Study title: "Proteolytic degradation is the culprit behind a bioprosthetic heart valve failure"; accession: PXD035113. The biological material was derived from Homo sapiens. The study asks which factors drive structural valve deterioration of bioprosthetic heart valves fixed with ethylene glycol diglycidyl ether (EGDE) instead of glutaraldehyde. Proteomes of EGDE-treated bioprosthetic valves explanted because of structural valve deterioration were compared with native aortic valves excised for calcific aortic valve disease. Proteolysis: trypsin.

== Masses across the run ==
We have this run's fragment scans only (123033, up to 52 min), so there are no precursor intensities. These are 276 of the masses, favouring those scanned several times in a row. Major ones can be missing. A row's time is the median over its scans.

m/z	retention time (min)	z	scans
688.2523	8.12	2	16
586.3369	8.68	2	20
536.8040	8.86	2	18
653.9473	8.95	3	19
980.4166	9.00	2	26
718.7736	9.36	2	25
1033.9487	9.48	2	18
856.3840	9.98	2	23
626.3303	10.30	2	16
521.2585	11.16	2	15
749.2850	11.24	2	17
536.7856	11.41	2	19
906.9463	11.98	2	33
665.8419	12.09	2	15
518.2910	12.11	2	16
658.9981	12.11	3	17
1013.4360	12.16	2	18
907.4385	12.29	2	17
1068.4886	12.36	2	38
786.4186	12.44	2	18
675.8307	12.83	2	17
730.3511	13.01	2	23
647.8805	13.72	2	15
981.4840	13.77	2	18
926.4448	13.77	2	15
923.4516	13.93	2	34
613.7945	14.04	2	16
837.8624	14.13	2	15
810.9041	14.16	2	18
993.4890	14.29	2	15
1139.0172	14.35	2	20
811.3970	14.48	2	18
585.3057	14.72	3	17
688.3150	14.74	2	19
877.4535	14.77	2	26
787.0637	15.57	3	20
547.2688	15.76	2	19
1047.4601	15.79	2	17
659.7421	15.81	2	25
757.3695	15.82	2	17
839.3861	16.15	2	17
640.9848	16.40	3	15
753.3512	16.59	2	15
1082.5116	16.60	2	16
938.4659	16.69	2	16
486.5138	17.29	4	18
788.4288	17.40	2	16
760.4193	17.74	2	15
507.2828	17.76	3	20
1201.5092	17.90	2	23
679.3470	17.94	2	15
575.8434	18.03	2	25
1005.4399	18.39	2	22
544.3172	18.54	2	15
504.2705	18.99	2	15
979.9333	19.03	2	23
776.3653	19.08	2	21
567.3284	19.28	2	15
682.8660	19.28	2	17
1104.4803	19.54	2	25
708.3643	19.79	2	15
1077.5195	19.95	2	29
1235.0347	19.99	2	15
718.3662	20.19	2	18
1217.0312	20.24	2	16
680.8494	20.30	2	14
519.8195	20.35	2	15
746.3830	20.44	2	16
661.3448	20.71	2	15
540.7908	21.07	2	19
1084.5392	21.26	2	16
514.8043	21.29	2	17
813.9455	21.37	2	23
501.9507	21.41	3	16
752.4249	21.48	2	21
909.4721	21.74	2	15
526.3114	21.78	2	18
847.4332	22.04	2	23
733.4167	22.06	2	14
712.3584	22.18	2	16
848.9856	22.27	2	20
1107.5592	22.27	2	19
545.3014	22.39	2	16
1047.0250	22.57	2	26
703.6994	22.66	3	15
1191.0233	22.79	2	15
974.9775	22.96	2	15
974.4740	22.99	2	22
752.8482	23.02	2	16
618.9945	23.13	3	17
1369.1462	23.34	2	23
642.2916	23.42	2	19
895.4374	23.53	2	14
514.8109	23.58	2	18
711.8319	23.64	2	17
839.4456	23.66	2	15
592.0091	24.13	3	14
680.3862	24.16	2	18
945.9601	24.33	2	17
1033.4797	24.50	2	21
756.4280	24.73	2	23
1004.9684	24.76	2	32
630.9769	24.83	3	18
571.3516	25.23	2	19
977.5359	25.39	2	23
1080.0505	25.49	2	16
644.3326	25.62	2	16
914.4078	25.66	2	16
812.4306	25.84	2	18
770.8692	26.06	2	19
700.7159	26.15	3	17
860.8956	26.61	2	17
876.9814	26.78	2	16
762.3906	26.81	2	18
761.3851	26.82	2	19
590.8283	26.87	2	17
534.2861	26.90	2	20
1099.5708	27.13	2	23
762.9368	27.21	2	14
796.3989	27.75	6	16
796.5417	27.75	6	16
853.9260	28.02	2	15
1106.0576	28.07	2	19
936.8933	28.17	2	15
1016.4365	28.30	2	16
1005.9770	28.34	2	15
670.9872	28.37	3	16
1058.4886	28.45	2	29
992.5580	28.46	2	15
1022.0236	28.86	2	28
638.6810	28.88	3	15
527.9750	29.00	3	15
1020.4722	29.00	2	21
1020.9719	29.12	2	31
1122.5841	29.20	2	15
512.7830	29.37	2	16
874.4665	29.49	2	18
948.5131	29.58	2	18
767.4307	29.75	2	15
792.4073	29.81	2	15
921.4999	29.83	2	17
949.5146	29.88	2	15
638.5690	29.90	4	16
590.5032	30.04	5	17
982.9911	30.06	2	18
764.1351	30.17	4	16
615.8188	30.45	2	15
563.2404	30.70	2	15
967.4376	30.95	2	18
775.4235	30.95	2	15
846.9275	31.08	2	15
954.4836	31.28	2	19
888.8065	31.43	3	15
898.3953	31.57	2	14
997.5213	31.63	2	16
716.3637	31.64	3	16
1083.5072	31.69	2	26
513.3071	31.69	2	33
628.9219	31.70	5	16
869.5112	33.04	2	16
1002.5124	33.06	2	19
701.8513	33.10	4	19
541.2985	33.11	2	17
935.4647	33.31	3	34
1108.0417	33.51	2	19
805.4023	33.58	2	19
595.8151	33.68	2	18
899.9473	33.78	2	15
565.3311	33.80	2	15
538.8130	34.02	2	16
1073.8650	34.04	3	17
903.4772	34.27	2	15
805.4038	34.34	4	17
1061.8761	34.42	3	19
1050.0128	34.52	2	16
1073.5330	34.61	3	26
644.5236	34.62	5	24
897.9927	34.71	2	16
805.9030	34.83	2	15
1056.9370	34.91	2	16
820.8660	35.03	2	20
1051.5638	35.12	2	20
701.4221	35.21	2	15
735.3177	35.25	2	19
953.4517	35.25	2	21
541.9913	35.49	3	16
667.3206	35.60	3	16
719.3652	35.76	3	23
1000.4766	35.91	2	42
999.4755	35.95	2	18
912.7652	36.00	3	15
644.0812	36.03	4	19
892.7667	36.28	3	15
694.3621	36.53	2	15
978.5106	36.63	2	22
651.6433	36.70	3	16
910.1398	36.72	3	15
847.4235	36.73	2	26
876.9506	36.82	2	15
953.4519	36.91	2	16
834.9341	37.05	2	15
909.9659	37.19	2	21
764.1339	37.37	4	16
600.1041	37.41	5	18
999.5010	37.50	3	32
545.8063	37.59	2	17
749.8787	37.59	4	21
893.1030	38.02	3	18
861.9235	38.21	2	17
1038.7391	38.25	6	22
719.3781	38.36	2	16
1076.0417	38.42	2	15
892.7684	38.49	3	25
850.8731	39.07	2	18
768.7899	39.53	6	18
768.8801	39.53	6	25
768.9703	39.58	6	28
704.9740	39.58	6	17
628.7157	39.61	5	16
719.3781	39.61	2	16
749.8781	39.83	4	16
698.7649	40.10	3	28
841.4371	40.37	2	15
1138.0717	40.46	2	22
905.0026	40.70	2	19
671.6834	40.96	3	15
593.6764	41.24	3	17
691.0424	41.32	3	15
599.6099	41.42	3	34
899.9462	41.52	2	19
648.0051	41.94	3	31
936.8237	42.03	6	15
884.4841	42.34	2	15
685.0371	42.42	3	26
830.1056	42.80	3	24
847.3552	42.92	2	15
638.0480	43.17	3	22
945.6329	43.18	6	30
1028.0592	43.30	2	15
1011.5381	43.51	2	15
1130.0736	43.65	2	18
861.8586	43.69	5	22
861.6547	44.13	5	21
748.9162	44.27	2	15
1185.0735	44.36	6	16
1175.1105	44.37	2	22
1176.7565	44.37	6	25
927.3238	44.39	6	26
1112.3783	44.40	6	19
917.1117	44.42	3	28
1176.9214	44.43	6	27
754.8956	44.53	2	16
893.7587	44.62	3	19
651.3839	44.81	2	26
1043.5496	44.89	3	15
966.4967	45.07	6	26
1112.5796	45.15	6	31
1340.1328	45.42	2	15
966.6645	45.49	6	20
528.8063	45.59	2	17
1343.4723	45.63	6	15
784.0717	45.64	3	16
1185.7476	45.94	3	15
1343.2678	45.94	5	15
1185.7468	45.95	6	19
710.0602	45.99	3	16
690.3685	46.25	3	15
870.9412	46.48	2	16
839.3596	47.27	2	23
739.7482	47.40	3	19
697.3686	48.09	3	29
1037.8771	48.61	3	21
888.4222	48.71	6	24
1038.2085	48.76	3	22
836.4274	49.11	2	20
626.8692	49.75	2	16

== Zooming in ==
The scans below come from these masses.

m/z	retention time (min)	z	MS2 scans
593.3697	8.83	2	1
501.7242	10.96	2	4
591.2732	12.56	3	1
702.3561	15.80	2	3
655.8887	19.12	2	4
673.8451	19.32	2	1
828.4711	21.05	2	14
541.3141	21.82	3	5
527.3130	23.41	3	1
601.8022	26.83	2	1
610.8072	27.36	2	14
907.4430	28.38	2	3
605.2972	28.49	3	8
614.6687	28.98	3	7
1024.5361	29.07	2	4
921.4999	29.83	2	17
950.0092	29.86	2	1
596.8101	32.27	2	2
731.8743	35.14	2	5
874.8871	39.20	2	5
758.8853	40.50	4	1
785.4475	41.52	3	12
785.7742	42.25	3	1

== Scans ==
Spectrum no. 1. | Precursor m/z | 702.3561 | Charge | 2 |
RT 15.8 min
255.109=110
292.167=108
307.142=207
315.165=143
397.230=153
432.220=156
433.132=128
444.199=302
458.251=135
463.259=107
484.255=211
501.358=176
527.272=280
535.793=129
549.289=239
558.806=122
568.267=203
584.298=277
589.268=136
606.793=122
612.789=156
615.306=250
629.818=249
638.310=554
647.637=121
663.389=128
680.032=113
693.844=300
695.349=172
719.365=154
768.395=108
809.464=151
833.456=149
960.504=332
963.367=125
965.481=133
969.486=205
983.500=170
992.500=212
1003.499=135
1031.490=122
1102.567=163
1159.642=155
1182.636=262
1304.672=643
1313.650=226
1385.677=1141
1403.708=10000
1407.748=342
Proposed sequence: RLGMFNIQHC[+57.0215]K (strong, 90%)
Annotated peaks: y2 (307.142) | y3 (444.199) | b4 (458.251) | b9 2+ (549.289) | prec-NH3 2+ (693.844) | b6 (719.365) | b8 (960.504)

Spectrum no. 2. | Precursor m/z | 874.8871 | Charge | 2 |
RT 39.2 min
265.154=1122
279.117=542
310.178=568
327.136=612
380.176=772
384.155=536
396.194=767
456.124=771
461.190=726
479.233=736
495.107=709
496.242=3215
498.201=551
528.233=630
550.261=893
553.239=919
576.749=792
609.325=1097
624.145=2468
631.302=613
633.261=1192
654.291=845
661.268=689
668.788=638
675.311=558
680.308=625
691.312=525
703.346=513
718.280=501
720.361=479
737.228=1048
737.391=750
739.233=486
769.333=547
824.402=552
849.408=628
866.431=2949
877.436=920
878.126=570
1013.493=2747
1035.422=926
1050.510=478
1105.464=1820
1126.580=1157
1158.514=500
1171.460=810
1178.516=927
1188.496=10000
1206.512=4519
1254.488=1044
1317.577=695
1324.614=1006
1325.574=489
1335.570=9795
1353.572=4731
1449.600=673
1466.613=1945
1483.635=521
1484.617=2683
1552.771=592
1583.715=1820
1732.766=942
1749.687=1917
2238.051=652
Proposed sequence: YYGGGYGSTQATFMVF (very strong, 99%)
Annotated peaks: y2 (265.154) | internal FM (279.117) | b2 (327.136) | b3 (384.155) | y3 (396.194) | internal TFMV (479.233) | b5 (498.201) | b6 (661.268) | b7 (718.280) | y9-H2O (1013.493) | b11 (1105.464) | a12 (1178.516) | b12-H2O (1188.496) | b12 (1206.512) | b13-H2O (1335.570) | b13 (1353.572) | b14-H2O (1466.613) | b14 (1484.617) | b15 (1583.715)

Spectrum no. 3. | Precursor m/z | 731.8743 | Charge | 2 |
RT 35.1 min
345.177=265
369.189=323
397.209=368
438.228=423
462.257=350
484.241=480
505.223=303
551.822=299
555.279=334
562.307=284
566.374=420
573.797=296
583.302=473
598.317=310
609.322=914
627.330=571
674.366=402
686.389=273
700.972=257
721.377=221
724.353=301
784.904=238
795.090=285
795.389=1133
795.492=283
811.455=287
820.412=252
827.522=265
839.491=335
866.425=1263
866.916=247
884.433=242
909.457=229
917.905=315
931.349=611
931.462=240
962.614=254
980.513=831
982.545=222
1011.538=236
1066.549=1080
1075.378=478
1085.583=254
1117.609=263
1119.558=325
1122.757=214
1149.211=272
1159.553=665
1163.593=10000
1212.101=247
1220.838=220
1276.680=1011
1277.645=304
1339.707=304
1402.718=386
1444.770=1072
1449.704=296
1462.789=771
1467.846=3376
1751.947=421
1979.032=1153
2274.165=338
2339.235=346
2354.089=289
Proposed sequence: ADLPSLAADFVESK (very strong, 99%)
Annotated peaks: y3-H2O (345.177) | b4 (397.209) | y4 (462.257) | b5 (484.241) | internal PSLAAD (555.279) | y5 (609.322) | y6 (724.353) | y7 (795.389) | y8 (866.425) | y10 (1066.549) | y11 (1163.593) | y12 (1276.680)

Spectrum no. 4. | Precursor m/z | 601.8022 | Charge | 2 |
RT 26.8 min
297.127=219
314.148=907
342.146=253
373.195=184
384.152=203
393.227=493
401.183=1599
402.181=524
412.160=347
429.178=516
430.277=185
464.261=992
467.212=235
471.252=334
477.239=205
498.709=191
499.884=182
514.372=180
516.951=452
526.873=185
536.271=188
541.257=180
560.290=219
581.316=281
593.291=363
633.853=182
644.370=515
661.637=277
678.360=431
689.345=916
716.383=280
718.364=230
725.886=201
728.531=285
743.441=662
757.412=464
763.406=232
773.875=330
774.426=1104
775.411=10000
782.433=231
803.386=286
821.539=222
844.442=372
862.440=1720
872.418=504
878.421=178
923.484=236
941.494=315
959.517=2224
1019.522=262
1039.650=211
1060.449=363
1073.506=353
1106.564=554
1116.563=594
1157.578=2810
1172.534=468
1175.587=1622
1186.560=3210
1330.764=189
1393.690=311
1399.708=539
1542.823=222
Proposed sequence: not identified

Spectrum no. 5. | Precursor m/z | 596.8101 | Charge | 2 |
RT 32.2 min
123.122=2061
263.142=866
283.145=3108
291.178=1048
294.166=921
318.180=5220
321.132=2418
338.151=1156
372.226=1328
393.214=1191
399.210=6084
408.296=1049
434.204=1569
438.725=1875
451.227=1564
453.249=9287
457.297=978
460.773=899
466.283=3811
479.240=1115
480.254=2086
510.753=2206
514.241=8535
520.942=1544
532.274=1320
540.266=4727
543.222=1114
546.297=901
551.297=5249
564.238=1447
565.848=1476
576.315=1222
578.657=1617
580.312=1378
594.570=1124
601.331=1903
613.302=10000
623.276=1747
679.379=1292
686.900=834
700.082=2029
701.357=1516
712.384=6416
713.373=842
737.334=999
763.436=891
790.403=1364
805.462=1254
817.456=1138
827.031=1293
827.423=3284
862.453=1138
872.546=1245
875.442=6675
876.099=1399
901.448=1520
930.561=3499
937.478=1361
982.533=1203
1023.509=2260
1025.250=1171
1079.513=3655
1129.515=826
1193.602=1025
Proposed sequence: LGFYVVDSHR (very strong, 99%)
Annotated peaks: y2-H2O (294.166) | b3 (318.180) | y3 (399.210) | y4 (514.241) | y9 2+ (540.266) | b5 (580.312) | y5 (613.302) | b6 (679.379) | y6 (712.384) | y7 (875.442) | y9 (1079.513)

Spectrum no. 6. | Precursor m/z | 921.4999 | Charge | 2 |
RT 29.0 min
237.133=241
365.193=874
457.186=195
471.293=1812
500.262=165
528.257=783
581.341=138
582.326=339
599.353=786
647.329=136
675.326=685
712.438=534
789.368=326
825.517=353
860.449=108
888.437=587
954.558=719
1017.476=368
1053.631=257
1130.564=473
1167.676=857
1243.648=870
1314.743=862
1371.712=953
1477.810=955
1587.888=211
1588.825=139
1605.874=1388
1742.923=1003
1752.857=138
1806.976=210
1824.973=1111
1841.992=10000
Proposed sequence: VHQYFNVELIQPGAVK (very strong, 99%)
Annotated peaks: b2 (237.133) | b3 (365.193) | y5 (471.293) | a4 (500.262) | b4 (528.257) | y6-NH3 (582.326) | y6 (599.353) | a5 (647.329) | b5 (675.326) | y7 (712.438) | b6 (789.368) | y8 (825.517) | b7 (888.437) | y9 (954.558) | b8 (1017.476) | y10 (1053.631) | b9 (1130.564) | y11 (1167.676) | b10 (1243.648) | y12 (1314.743) | b11 (1371.712) | y13 (1477.810) | y14-NH3 (1588.825) | y14 (1605.874) | y15 (1742.923) | prec (1841.992)

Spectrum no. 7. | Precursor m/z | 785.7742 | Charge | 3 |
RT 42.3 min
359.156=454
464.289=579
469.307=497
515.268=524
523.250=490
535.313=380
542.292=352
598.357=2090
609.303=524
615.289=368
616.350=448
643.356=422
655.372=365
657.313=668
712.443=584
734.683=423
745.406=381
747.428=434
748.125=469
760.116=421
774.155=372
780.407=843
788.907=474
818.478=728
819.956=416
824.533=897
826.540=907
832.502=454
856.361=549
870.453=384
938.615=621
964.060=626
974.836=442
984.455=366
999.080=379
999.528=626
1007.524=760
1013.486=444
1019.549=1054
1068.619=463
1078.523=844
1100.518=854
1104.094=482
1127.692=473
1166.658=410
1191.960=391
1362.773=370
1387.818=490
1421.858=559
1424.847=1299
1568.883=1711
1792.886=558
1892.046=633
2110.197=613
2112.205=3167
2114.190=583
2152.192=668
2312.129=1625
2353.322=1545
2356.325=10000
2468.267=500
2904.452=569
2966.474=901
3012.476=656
Proposed sequence: DKNALQN[+0.9840]IILYHLTPGVFIGK (weak, 45%) / DKN[+0.9840]ALQNIILYHLTPGVFIGK (very weak, 10%) / DKNALQ[+0.9840]NIILYHLTPGVFIGK (very weak, 10%)
The doubt is over which residue is modified.
Annotated peaks, taking the likeliest candidate: y4 (464.289) | b5 (542.292) | y11 2+ (616.350) | y8 (818.478) | b14 2+ (819.956) | y17 2+ (964.060) | y10 (1068.619) | b17 (1892.046) | y19 (2112.205) | b19 (2152.192)

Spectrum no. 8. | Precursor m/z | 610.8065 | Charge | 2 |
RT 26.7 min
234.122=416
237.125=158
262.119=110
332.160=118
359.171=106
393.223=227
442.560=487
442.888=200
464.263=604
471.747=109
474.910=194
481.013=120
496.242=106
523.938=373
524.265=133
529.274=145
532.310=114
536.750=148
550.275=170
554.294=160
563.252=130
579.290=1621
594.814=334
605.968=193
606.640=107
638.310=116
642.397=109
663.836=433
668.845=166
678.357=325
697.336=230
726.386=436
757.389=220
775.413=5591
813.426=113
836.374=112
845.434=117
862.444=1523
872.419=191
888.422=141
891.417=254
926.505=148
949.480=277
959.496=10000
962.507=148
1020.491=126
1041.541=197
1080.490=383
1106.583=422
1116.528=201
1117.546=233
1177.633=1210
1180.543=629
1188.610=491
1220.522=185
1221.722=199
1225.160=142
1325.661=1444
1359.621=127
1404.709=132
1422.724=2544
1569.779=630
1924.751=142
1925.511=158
Proposed sequence: NFPSPVDAAFR (very strong, 99%)
Annotated peaks: a2 (234.122) | b2 (262.119) | internal FPS (332.160) | b3 (359.171) | y3 (393.223) | y4 (464.263) | internal PSPVD (496.242) | y5 (579.290) | y6 (678.357) | y7 (775.413) | y8 (862.444) | y9 (959.496)

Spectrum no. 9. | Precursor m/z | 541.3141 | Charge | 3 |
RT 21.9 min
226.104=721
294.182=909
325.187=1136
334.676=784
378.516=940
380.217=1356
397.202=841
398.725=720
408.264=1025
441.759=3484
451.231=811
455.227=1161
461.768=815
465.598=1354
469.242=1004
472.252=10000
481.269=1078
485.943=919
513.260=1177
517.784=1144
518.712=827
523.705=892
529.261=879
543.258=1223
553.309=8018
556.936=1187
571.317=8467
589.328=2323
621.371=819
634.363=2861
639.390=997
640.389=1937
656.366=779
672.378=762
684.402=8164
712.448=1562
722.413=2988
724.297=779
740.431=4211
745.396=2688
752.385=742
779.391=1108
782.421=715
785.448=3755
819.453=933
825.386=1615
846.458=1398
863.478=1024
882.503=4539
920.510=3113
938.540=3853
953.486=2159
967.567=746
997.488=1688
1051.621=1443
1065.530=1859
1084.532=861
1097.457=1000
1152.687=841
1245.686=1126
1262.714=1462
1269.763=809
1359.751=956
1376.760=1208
Proposed sequence: KVPQVSTPTLVEVS[-18.0106]R (very weak, 20%) / KVPQVSTPTLVE[-18.0106]VSR (very weak, 15%)
The doubt is over which residue is modified.
Annotated peaks, taking the likeliest candidate: internal VPQ (325.187) | y8 2+ (441.759) | y4-NH3 (455.227) | y4 (472.252) | y5-H2O (553.309) | y5 (571.317) | b6-H2O (621.371) | b6 (639.390) | y6 (684.402) | b7-H2O (722.413) | b7 (740.431) | y7 (785.448) | y8 (882.503) | b9-H2O (920.510) | b9 (938.540) | b10 (1051.621) | b12-NH3 (1262.714) | y13-H2O (1376.760)

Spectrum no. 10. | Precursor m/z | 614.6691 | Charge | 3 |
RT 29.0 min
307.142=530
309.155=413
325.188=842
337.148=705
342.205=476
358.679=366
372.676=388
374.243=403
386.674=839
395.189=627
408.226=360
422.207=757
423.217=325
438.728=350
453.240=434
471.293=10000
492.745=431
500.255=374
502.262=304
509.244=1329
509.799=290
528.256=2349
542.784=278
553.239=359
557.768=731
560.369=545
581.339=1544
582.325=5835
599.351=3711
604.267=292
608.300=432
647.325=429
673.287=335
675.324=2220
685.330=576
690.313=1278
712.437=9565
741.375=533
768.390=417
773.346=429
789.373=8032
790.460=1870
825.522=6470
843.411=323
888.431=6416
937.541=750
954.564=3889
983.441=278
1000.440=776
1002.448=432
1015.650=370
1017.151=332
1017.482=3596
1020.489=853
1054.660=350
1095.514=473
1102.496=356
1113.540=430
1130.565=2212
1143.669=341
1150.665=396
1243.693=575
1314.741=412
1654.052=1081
The same neutral mass as scan 6, at another charge and at about the same time. Recurring here: scan 6's b8, b9, y5, y6, y7, y8, y9 and y12.
Proposed sequence: VHQYFNVELIQPGAVK (very strong, 99%)
Annotated peaks: internal PGAV (325.188) | internal VEL (342.205) | y4 (374.243) | b6-NH3 2+ (386.674) | b6 2+ (395.189) | y5 (471.293) | b8 2+ (509.244) | b4 (528.256) | internal QYFN (553.239) | y6-NH3 (582.325) | y6 (599.351) | b5 (675.324) | y7 (712.437) | b6 (789.373) | y8 (825.522) | b7 (888.431) | y9-NH3 (937.541) | y9 (954.564) | b8 (1017.482) | b9-NH3 (1113.540) | b9 (1130.565) | y12 (1314.741)

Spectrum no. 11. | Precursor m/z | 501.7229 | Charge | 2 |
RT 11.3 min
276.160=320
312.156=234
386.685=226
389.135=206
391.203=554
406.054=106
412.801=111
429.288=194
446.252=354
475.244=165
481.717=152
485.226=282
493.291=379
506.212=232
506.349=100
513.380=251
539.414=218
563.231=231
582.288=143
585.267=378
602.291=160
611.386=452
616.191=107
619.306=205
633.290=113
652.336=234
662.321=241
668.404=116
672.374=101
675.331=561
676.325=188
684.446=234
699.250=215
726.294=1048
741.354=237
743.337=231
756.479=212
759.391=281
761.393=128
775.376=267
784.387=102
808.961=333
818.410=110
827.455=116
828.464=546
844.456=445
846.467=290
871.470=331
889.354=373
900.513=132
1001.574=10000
Proposed sequence: LYYGDDEK (strong, 90%)
Annotated peaks: y2 (276.160) | y4 (506.212) | y5 (563.231) | y6 (726.294) | y7 (889.354)

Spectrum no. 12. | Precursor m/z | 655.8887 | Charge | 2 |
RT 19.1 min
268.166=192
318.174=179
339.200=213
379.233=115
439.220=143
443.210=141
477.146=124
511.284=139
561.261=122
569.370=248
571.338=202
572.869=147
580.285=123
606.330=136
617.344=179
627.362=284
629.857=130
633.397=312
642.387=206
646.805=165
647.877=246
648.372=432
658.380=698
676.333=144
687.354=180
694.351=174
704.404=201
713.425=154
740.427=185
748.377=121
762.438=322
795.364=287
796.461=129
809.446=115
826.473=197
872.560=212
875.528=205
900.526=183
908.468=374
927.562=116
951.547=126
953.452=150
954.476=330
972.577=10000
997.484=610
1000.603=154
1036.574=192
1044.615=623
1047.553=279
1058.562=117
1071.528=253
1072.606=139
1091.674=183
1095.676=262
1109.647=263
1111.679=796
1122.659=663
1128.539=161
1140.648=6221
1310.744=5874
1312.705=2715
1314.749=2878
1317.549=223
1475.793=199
Proposed sequence: GLPAPIEK[+57.0215]TISK (moderate, 65%)
Annotated peaks: b3 (268.166) | b4 (339.200) | internal LPAP (379.233) | y5 (633.397) | y6 (762.438) | y7 (875.528) | y8 (972.577) | y10-H2O (1122.659) | y10 (1140.648)

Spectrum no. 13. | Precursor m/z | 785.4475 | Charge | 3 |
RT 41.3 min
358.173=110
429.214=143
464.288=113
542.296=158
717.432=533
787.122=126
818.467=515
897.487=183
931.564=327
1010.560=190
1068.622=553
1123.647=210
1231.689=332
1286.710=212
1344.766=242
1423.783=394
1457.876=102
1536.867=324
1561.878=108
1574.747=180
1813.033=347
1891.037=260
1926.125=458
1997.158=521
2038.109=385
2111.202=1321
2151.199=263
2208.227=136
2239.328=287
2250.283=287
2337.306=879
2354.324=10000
Proposed sequence: DKNALQNIILYHLTPGVFIGK (very strong, 99%)
Annotated peaks: b3 (358.173) | b4 (429.214) | y4 (464.288) | b5 (542.296) | y7 (717.432) | y8 (818.467) | b8 (897.487) | y9 (931.564) | b9 (1010.560) | y10 (1068.622) | b10 (1123.647) | y11 (1231.689) | b11 (1286.710) | y12 (1344.766) | b12 (1423.783) | y13 (1457.876) | b13 (1536.867) | y16 (1813.033) | b17 (1891.037) | y17 (1926.125) | y18 (1997.158) | b18 (2038.109) | y19 (2111.202) | b19 (2151.199) | b20 (2208.227) | y20 (2239.328) | prec (2354.324)

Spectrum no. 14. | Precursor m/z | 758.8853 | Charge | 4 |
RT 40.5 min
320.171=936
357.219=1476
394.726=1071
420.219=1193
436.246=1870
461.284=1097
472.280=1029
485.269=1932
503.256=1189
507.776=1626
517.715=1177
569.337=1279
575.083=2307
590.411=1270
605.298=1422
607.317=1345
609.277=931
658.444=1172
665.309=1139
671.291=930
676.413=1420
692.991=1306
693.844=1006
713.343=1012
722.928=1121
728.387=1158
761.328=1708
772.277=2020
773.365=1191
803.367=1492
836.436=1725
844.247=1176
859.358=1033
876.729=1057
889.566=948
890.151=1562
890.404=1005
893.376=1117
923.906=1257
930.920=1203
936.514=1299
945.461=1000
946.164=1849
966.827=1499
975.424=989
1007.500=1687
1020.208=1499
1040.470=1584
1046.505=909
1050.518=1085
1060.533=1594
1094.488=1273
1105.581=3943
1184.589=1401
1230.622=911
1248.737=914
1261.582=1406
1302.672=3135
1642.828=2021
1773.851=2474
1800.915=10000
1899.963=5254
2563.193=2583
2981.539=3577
Proposed sequence: unknown

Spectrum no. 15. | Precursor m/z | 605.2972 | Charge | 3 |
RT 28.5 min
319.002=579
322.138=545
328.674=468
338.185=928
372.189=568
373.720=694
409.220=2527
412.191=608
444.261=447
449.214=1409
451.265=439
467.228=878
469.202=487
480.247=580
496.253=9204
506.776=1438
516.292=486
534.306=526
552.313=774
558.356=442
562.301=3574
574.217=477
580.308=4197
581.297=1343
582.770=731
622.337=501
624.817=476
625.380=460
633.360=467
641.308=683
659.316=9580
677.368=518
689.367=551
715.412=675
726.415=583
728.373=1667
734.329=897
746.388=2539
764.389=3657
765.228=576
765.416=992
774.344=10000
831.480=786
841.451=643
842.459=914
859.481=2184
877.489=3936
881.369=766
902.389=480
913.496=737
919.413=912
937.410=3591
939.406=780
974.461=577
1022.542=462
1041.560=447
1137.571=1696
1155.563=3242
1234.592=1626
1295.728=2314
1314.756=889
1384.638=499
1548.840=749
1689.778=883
Proposed sequence: ELSHLPSLYDYSAYR (very strong, 99%)
Annotated peaks: internal YSA (322.138) | y2 (338.185) | y3 (409.220) | b4-H2O (449.214) | internal LSHL (451.265) | b4 (467.228) | y7 2+ (469.202) | y4 (496.253) | a5 (552.313) | b5-H2O (562.301) | b5 (580.308) | y5-H2O (641.308) | y5 (659.316) | b6 (677.368) | b7-H2O (746.388) | b7 (764.389) | y6 (774.344) | b8-H2O (859.481) | b8 (877.489) | y7 (937.410) | b9-H2O (1022.542) | b10-H2O (1137.571) | b10 (1155.563) | y10 (1234.592)

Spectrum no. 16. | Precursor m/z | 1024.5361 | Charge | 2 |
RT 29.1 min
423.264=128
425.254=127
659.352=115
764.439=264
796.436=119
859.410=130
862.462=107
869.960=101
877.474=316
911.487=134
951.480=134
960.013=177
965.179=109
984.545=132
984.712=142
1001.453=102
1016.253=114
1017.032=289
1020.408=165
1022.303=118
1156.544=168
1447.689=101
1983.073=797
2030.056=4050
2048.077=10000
Proposed sequence: EPAHLM[+15.9949]SLFGGKPMIIYK (strong, 90%)
Annotated peaks: y3 (423.264) | y6 (764.439) | b16 2+ (869.960) | y16 2+ (911.487) | b17 2+ (951.480) | y17 2+ (960.013) | b11 (1156.544) | prec (2048.077)

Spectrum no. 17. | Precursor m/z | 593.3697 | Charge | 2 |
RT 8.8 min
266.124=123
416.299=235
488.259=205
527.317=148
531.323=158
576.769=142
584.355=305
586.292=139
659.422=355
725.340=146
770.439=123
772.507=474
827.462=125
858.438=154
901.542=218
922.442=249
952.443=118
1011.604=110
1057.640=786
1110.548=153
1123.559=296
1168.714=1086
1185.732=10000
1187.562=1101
Proposed sequence: LGLEKLDLKR picked at isotope +1 (very weak, 30%) / [+57.0215]-VTVKIGDLKR (very weak, 25%) / VTVK[+57.0215]IGDLKR (very weak, 10%) / VLVGGTKTGVVR (very weak, 5%)
Annotated peaks, taking the likeliest candidate: y3 (416.299) | y9-H2O 2+ (527.317) | y4 (531.323) | prec-NH3 2+ (584.355) | y6 (772.507) | y7 (901.542)

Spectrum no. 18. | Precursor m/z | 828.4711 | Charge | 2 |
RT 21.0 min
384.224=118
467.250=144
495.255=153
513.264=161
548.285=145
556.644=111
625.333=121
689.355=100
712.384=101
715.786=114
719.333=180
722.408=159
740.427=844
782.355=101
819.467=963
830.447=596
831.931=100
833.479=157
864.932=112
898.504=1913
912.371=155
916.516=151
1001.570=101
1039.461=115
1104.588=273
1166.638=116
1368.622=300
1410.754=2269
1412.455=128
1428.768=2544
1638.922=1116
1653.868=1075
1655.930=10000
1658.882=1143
Proposed sequence: not identified

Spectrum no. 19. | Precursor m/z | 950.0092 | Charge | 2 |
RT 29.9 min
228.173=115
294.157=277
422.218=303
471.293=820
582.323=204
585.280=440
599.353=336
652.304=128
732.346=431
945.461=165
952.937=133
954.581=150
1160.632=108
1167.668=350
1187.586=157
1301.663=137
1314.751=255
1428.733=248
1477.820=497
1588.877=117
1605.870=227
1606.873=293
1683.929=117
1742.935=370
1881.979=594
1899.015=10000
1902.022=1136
Against scan 10, the neutral mass is about 57.02 Da heavier. Shared peaks include that scan's y5, y6 and y12. Moved by the same mass: scan 10's b4 to 585.280, b5 to 732.346, b7 to 945.461, b9 to 1187.586.
Proposed sequence: [+57.0215]-VHQYFNVELIQPGAVK (strong, 85%) / VH[+57.0215]QYFNVELIQPGAVK (very weak, 5%)
The doubt is over which residue is modified.
Annotated peaks, taking the likeliest candidate: y2-H2O (228.173) | b2 (294.157) | b3 (422.218) | y5 (471.293) | y6-NH3 (582.323) | b4 (585.280) | y6 (599.353) | b5 (732.346) | b7 (945.461) | y11 (1167.668) | b9 (1187.586) | y12 (1314.751) | b11 (1428.733) | y13 (1477.820) | y14 (1605.870) | y14 M+1 (1606.873) | y15 (1742.935) | prec (1899.015)

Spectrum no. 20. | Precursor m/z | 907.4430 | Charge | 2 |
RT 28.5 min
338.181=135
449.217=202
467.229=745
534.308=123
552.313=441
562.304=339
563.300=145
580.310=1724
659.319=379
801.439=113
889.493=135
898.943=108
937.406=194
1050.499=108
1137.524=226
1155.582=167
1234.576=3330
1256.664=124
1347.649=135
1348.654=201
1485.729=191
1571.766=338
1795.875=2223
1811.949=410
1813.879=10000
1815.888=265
Same neutral mass as scan 15, at another charge and at about the same time. The peaks in common include scan 15's b4, b5, b10, y2, y5, y7 and y10.
Proposed sequence: ELSHLPSLYDYSAYR (very strong, 99%)
Annotated peaks: y2 (338.181) | b4-H2O (449.217) | b4 (467.229) | a5 (552.313) | b5-H2O (562.304) | b5 (580.310) | y5 (659.319) | prec-NH3 2+ (898.943) | y7 (937.406) | y8 (1050.499) | y9 (1137.524) | b10 (1155.582) | y10 (1234.576) | y11 (1347.649) | y11 M+1 (1348.654) | y13 (1571.766) | prec (1813.879)

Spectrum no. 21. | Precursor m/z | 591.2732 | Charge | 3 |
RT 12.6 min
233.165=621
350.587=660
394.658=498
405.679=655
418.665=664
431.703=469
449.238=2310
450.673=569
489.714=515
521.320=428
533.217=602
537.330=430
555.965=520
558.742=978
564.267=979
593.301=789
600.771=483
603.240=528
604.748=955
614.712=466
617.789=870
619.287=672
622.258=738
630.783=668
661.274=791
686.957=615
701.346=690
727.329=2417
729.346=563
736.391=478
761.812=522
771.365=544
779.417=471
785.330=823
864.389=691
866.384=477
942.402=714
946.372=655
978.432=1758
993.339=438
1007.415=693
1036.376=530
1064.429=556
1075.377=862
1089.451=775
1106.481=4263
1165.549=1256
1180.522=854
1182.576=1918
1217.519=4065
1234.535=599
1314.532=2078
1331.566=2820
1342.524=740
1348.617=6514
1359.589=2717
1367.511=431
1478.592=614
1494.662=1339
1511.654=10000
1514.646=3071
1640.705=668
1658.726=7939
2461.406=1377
Proposed sequence: IFYNQQNHYDGSTGK (very strong, 99%)
Annotated peaks: a2 (233.165) | y5 (449.238) | y9 2+ (489.714) | y6 (564.267) | y7 (727.329) | y8 (864.389) | y9 (978.432) | y10-NH3 (1089.451) | y10 (1106.481) | y11-NH3 (1217.519) | y11 (1234.535) | y12-NH3 (1331.566) | y13 (1511.654) | y14-H2O (1640.705) | y14 (1658.726)

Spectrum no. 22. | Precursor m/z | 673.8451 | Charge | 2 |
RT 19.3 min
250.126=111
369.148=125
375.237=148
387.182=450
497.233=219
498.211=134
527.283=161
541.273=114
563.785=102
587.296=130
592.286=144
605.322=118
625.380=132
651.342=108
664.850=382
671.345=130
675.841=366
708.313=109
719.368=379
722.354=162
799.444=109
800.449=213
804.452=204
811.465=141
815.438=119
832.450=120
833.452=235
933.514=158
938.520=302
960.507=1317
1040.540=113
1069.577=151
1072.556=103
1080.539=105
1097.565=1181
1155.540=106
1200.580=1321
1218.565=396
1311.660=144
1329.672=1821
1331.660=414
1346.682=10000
Relative to scan 1, this peptide measures about 57.02 Da lighter. Recurring here: that scan's b6 and b8. Moved by the same mass: that scan's y2 to 250.126, y3 to 387.182.
Proposed sequence: RLGMFNIQHCK (very strong, 99%)
Annotated peaks: y2 (250.126) | y3 (387.182) | y4-H2O (497.233) | y4-NH3 (498.211) | b10-NH3 2+ (592.286) | b5 (605.322) | prec-H2O 2+ (664.850) | b6 (719.368) | a7 (804.452) | b7 (832.450) | b8 (960.507) | a9 (1069.577) | b9-NH3 (1080.539) | b9 (1097.565) | b10 (1200.580) | prec (1346.682)

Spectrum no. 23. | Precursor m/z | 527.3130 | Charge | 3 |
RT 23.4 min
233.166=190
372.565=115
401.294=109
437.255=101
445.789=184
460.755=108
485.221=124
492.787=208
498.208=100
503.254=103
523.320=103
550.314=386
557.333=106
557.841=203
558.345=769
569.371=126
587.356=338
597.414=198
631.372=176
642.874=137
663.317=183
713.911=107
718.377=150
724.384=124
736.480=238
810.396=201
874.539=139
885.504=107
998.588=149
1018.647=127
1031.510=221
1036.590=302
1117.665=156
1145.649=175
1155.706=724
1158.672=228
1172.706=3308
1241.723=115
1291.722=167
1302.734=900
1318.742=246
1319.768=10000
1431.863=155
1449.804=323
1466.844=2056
Proposed sequence: LFFGPQHRPVILR (very strong, 99%)
Annotated peaks: a2 (233.166) | y3 (401.294) | y7 2+ (445.789) | y9 2+ (558.345) | y5 (597.414) | y6-NH3 (736.480) | b7-NH3 (810.396) | y8 (1018.647) | y10 (1172.706) | y11-NH3 (1302.734) | y11 (1319.768) | y12-NH3 (1449.804) | y12 (1466.844)

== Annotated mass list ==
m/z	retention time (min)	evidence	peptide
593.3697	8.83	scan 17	LGLEKLDLKR picked at isotope +1 (only a guess)
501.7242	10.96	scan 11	LYYGDDEK
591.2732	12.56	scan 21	IFYNQQNHYDGSTGK
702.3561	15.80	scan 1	RLGMFNIQHC[+57.0215]K
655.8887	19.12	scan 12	GLPAPIEK[+57.0215]TISK (uncertain)
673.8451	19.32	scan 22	RLGMFNIQHCK
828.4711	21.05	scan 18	unknown
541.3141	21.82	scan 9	KVPQVSTPTLVEVS[-18.0106]R (only a guess)
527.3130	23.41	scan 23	LFFGPQHRPVILR
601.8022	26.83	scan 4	unknown
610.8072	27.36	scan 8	NFPSPVDAAFR
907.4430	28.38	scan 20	ELSHLPSLYDYSAYR
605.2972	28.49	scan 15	ELSHLPSLYDYSAYR
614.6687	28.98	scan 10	VHQYFNVELIQPGAVK
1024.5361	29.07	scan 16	EPAHLM[+15.9949]SLFGGKPMIIYK
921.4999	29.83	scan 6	VHQYFNVELIQPGAVK
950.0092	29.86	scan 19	[+57.0215]-VHQYFNVELIQPGAVK (site uncertain)
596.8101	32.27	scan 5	LGFYVVDSHR
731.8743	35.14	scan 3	ADLPSLAADFVESK
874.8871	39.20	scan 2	YYGGGYGSTQATFMVF
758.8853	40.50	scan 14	unknown
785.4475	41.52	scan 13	DKNALQNIILYHLTPGVFIGK
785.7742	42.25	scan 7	DKNALQN[+0.9840]IILYHLTPGVFIGK (only a guess)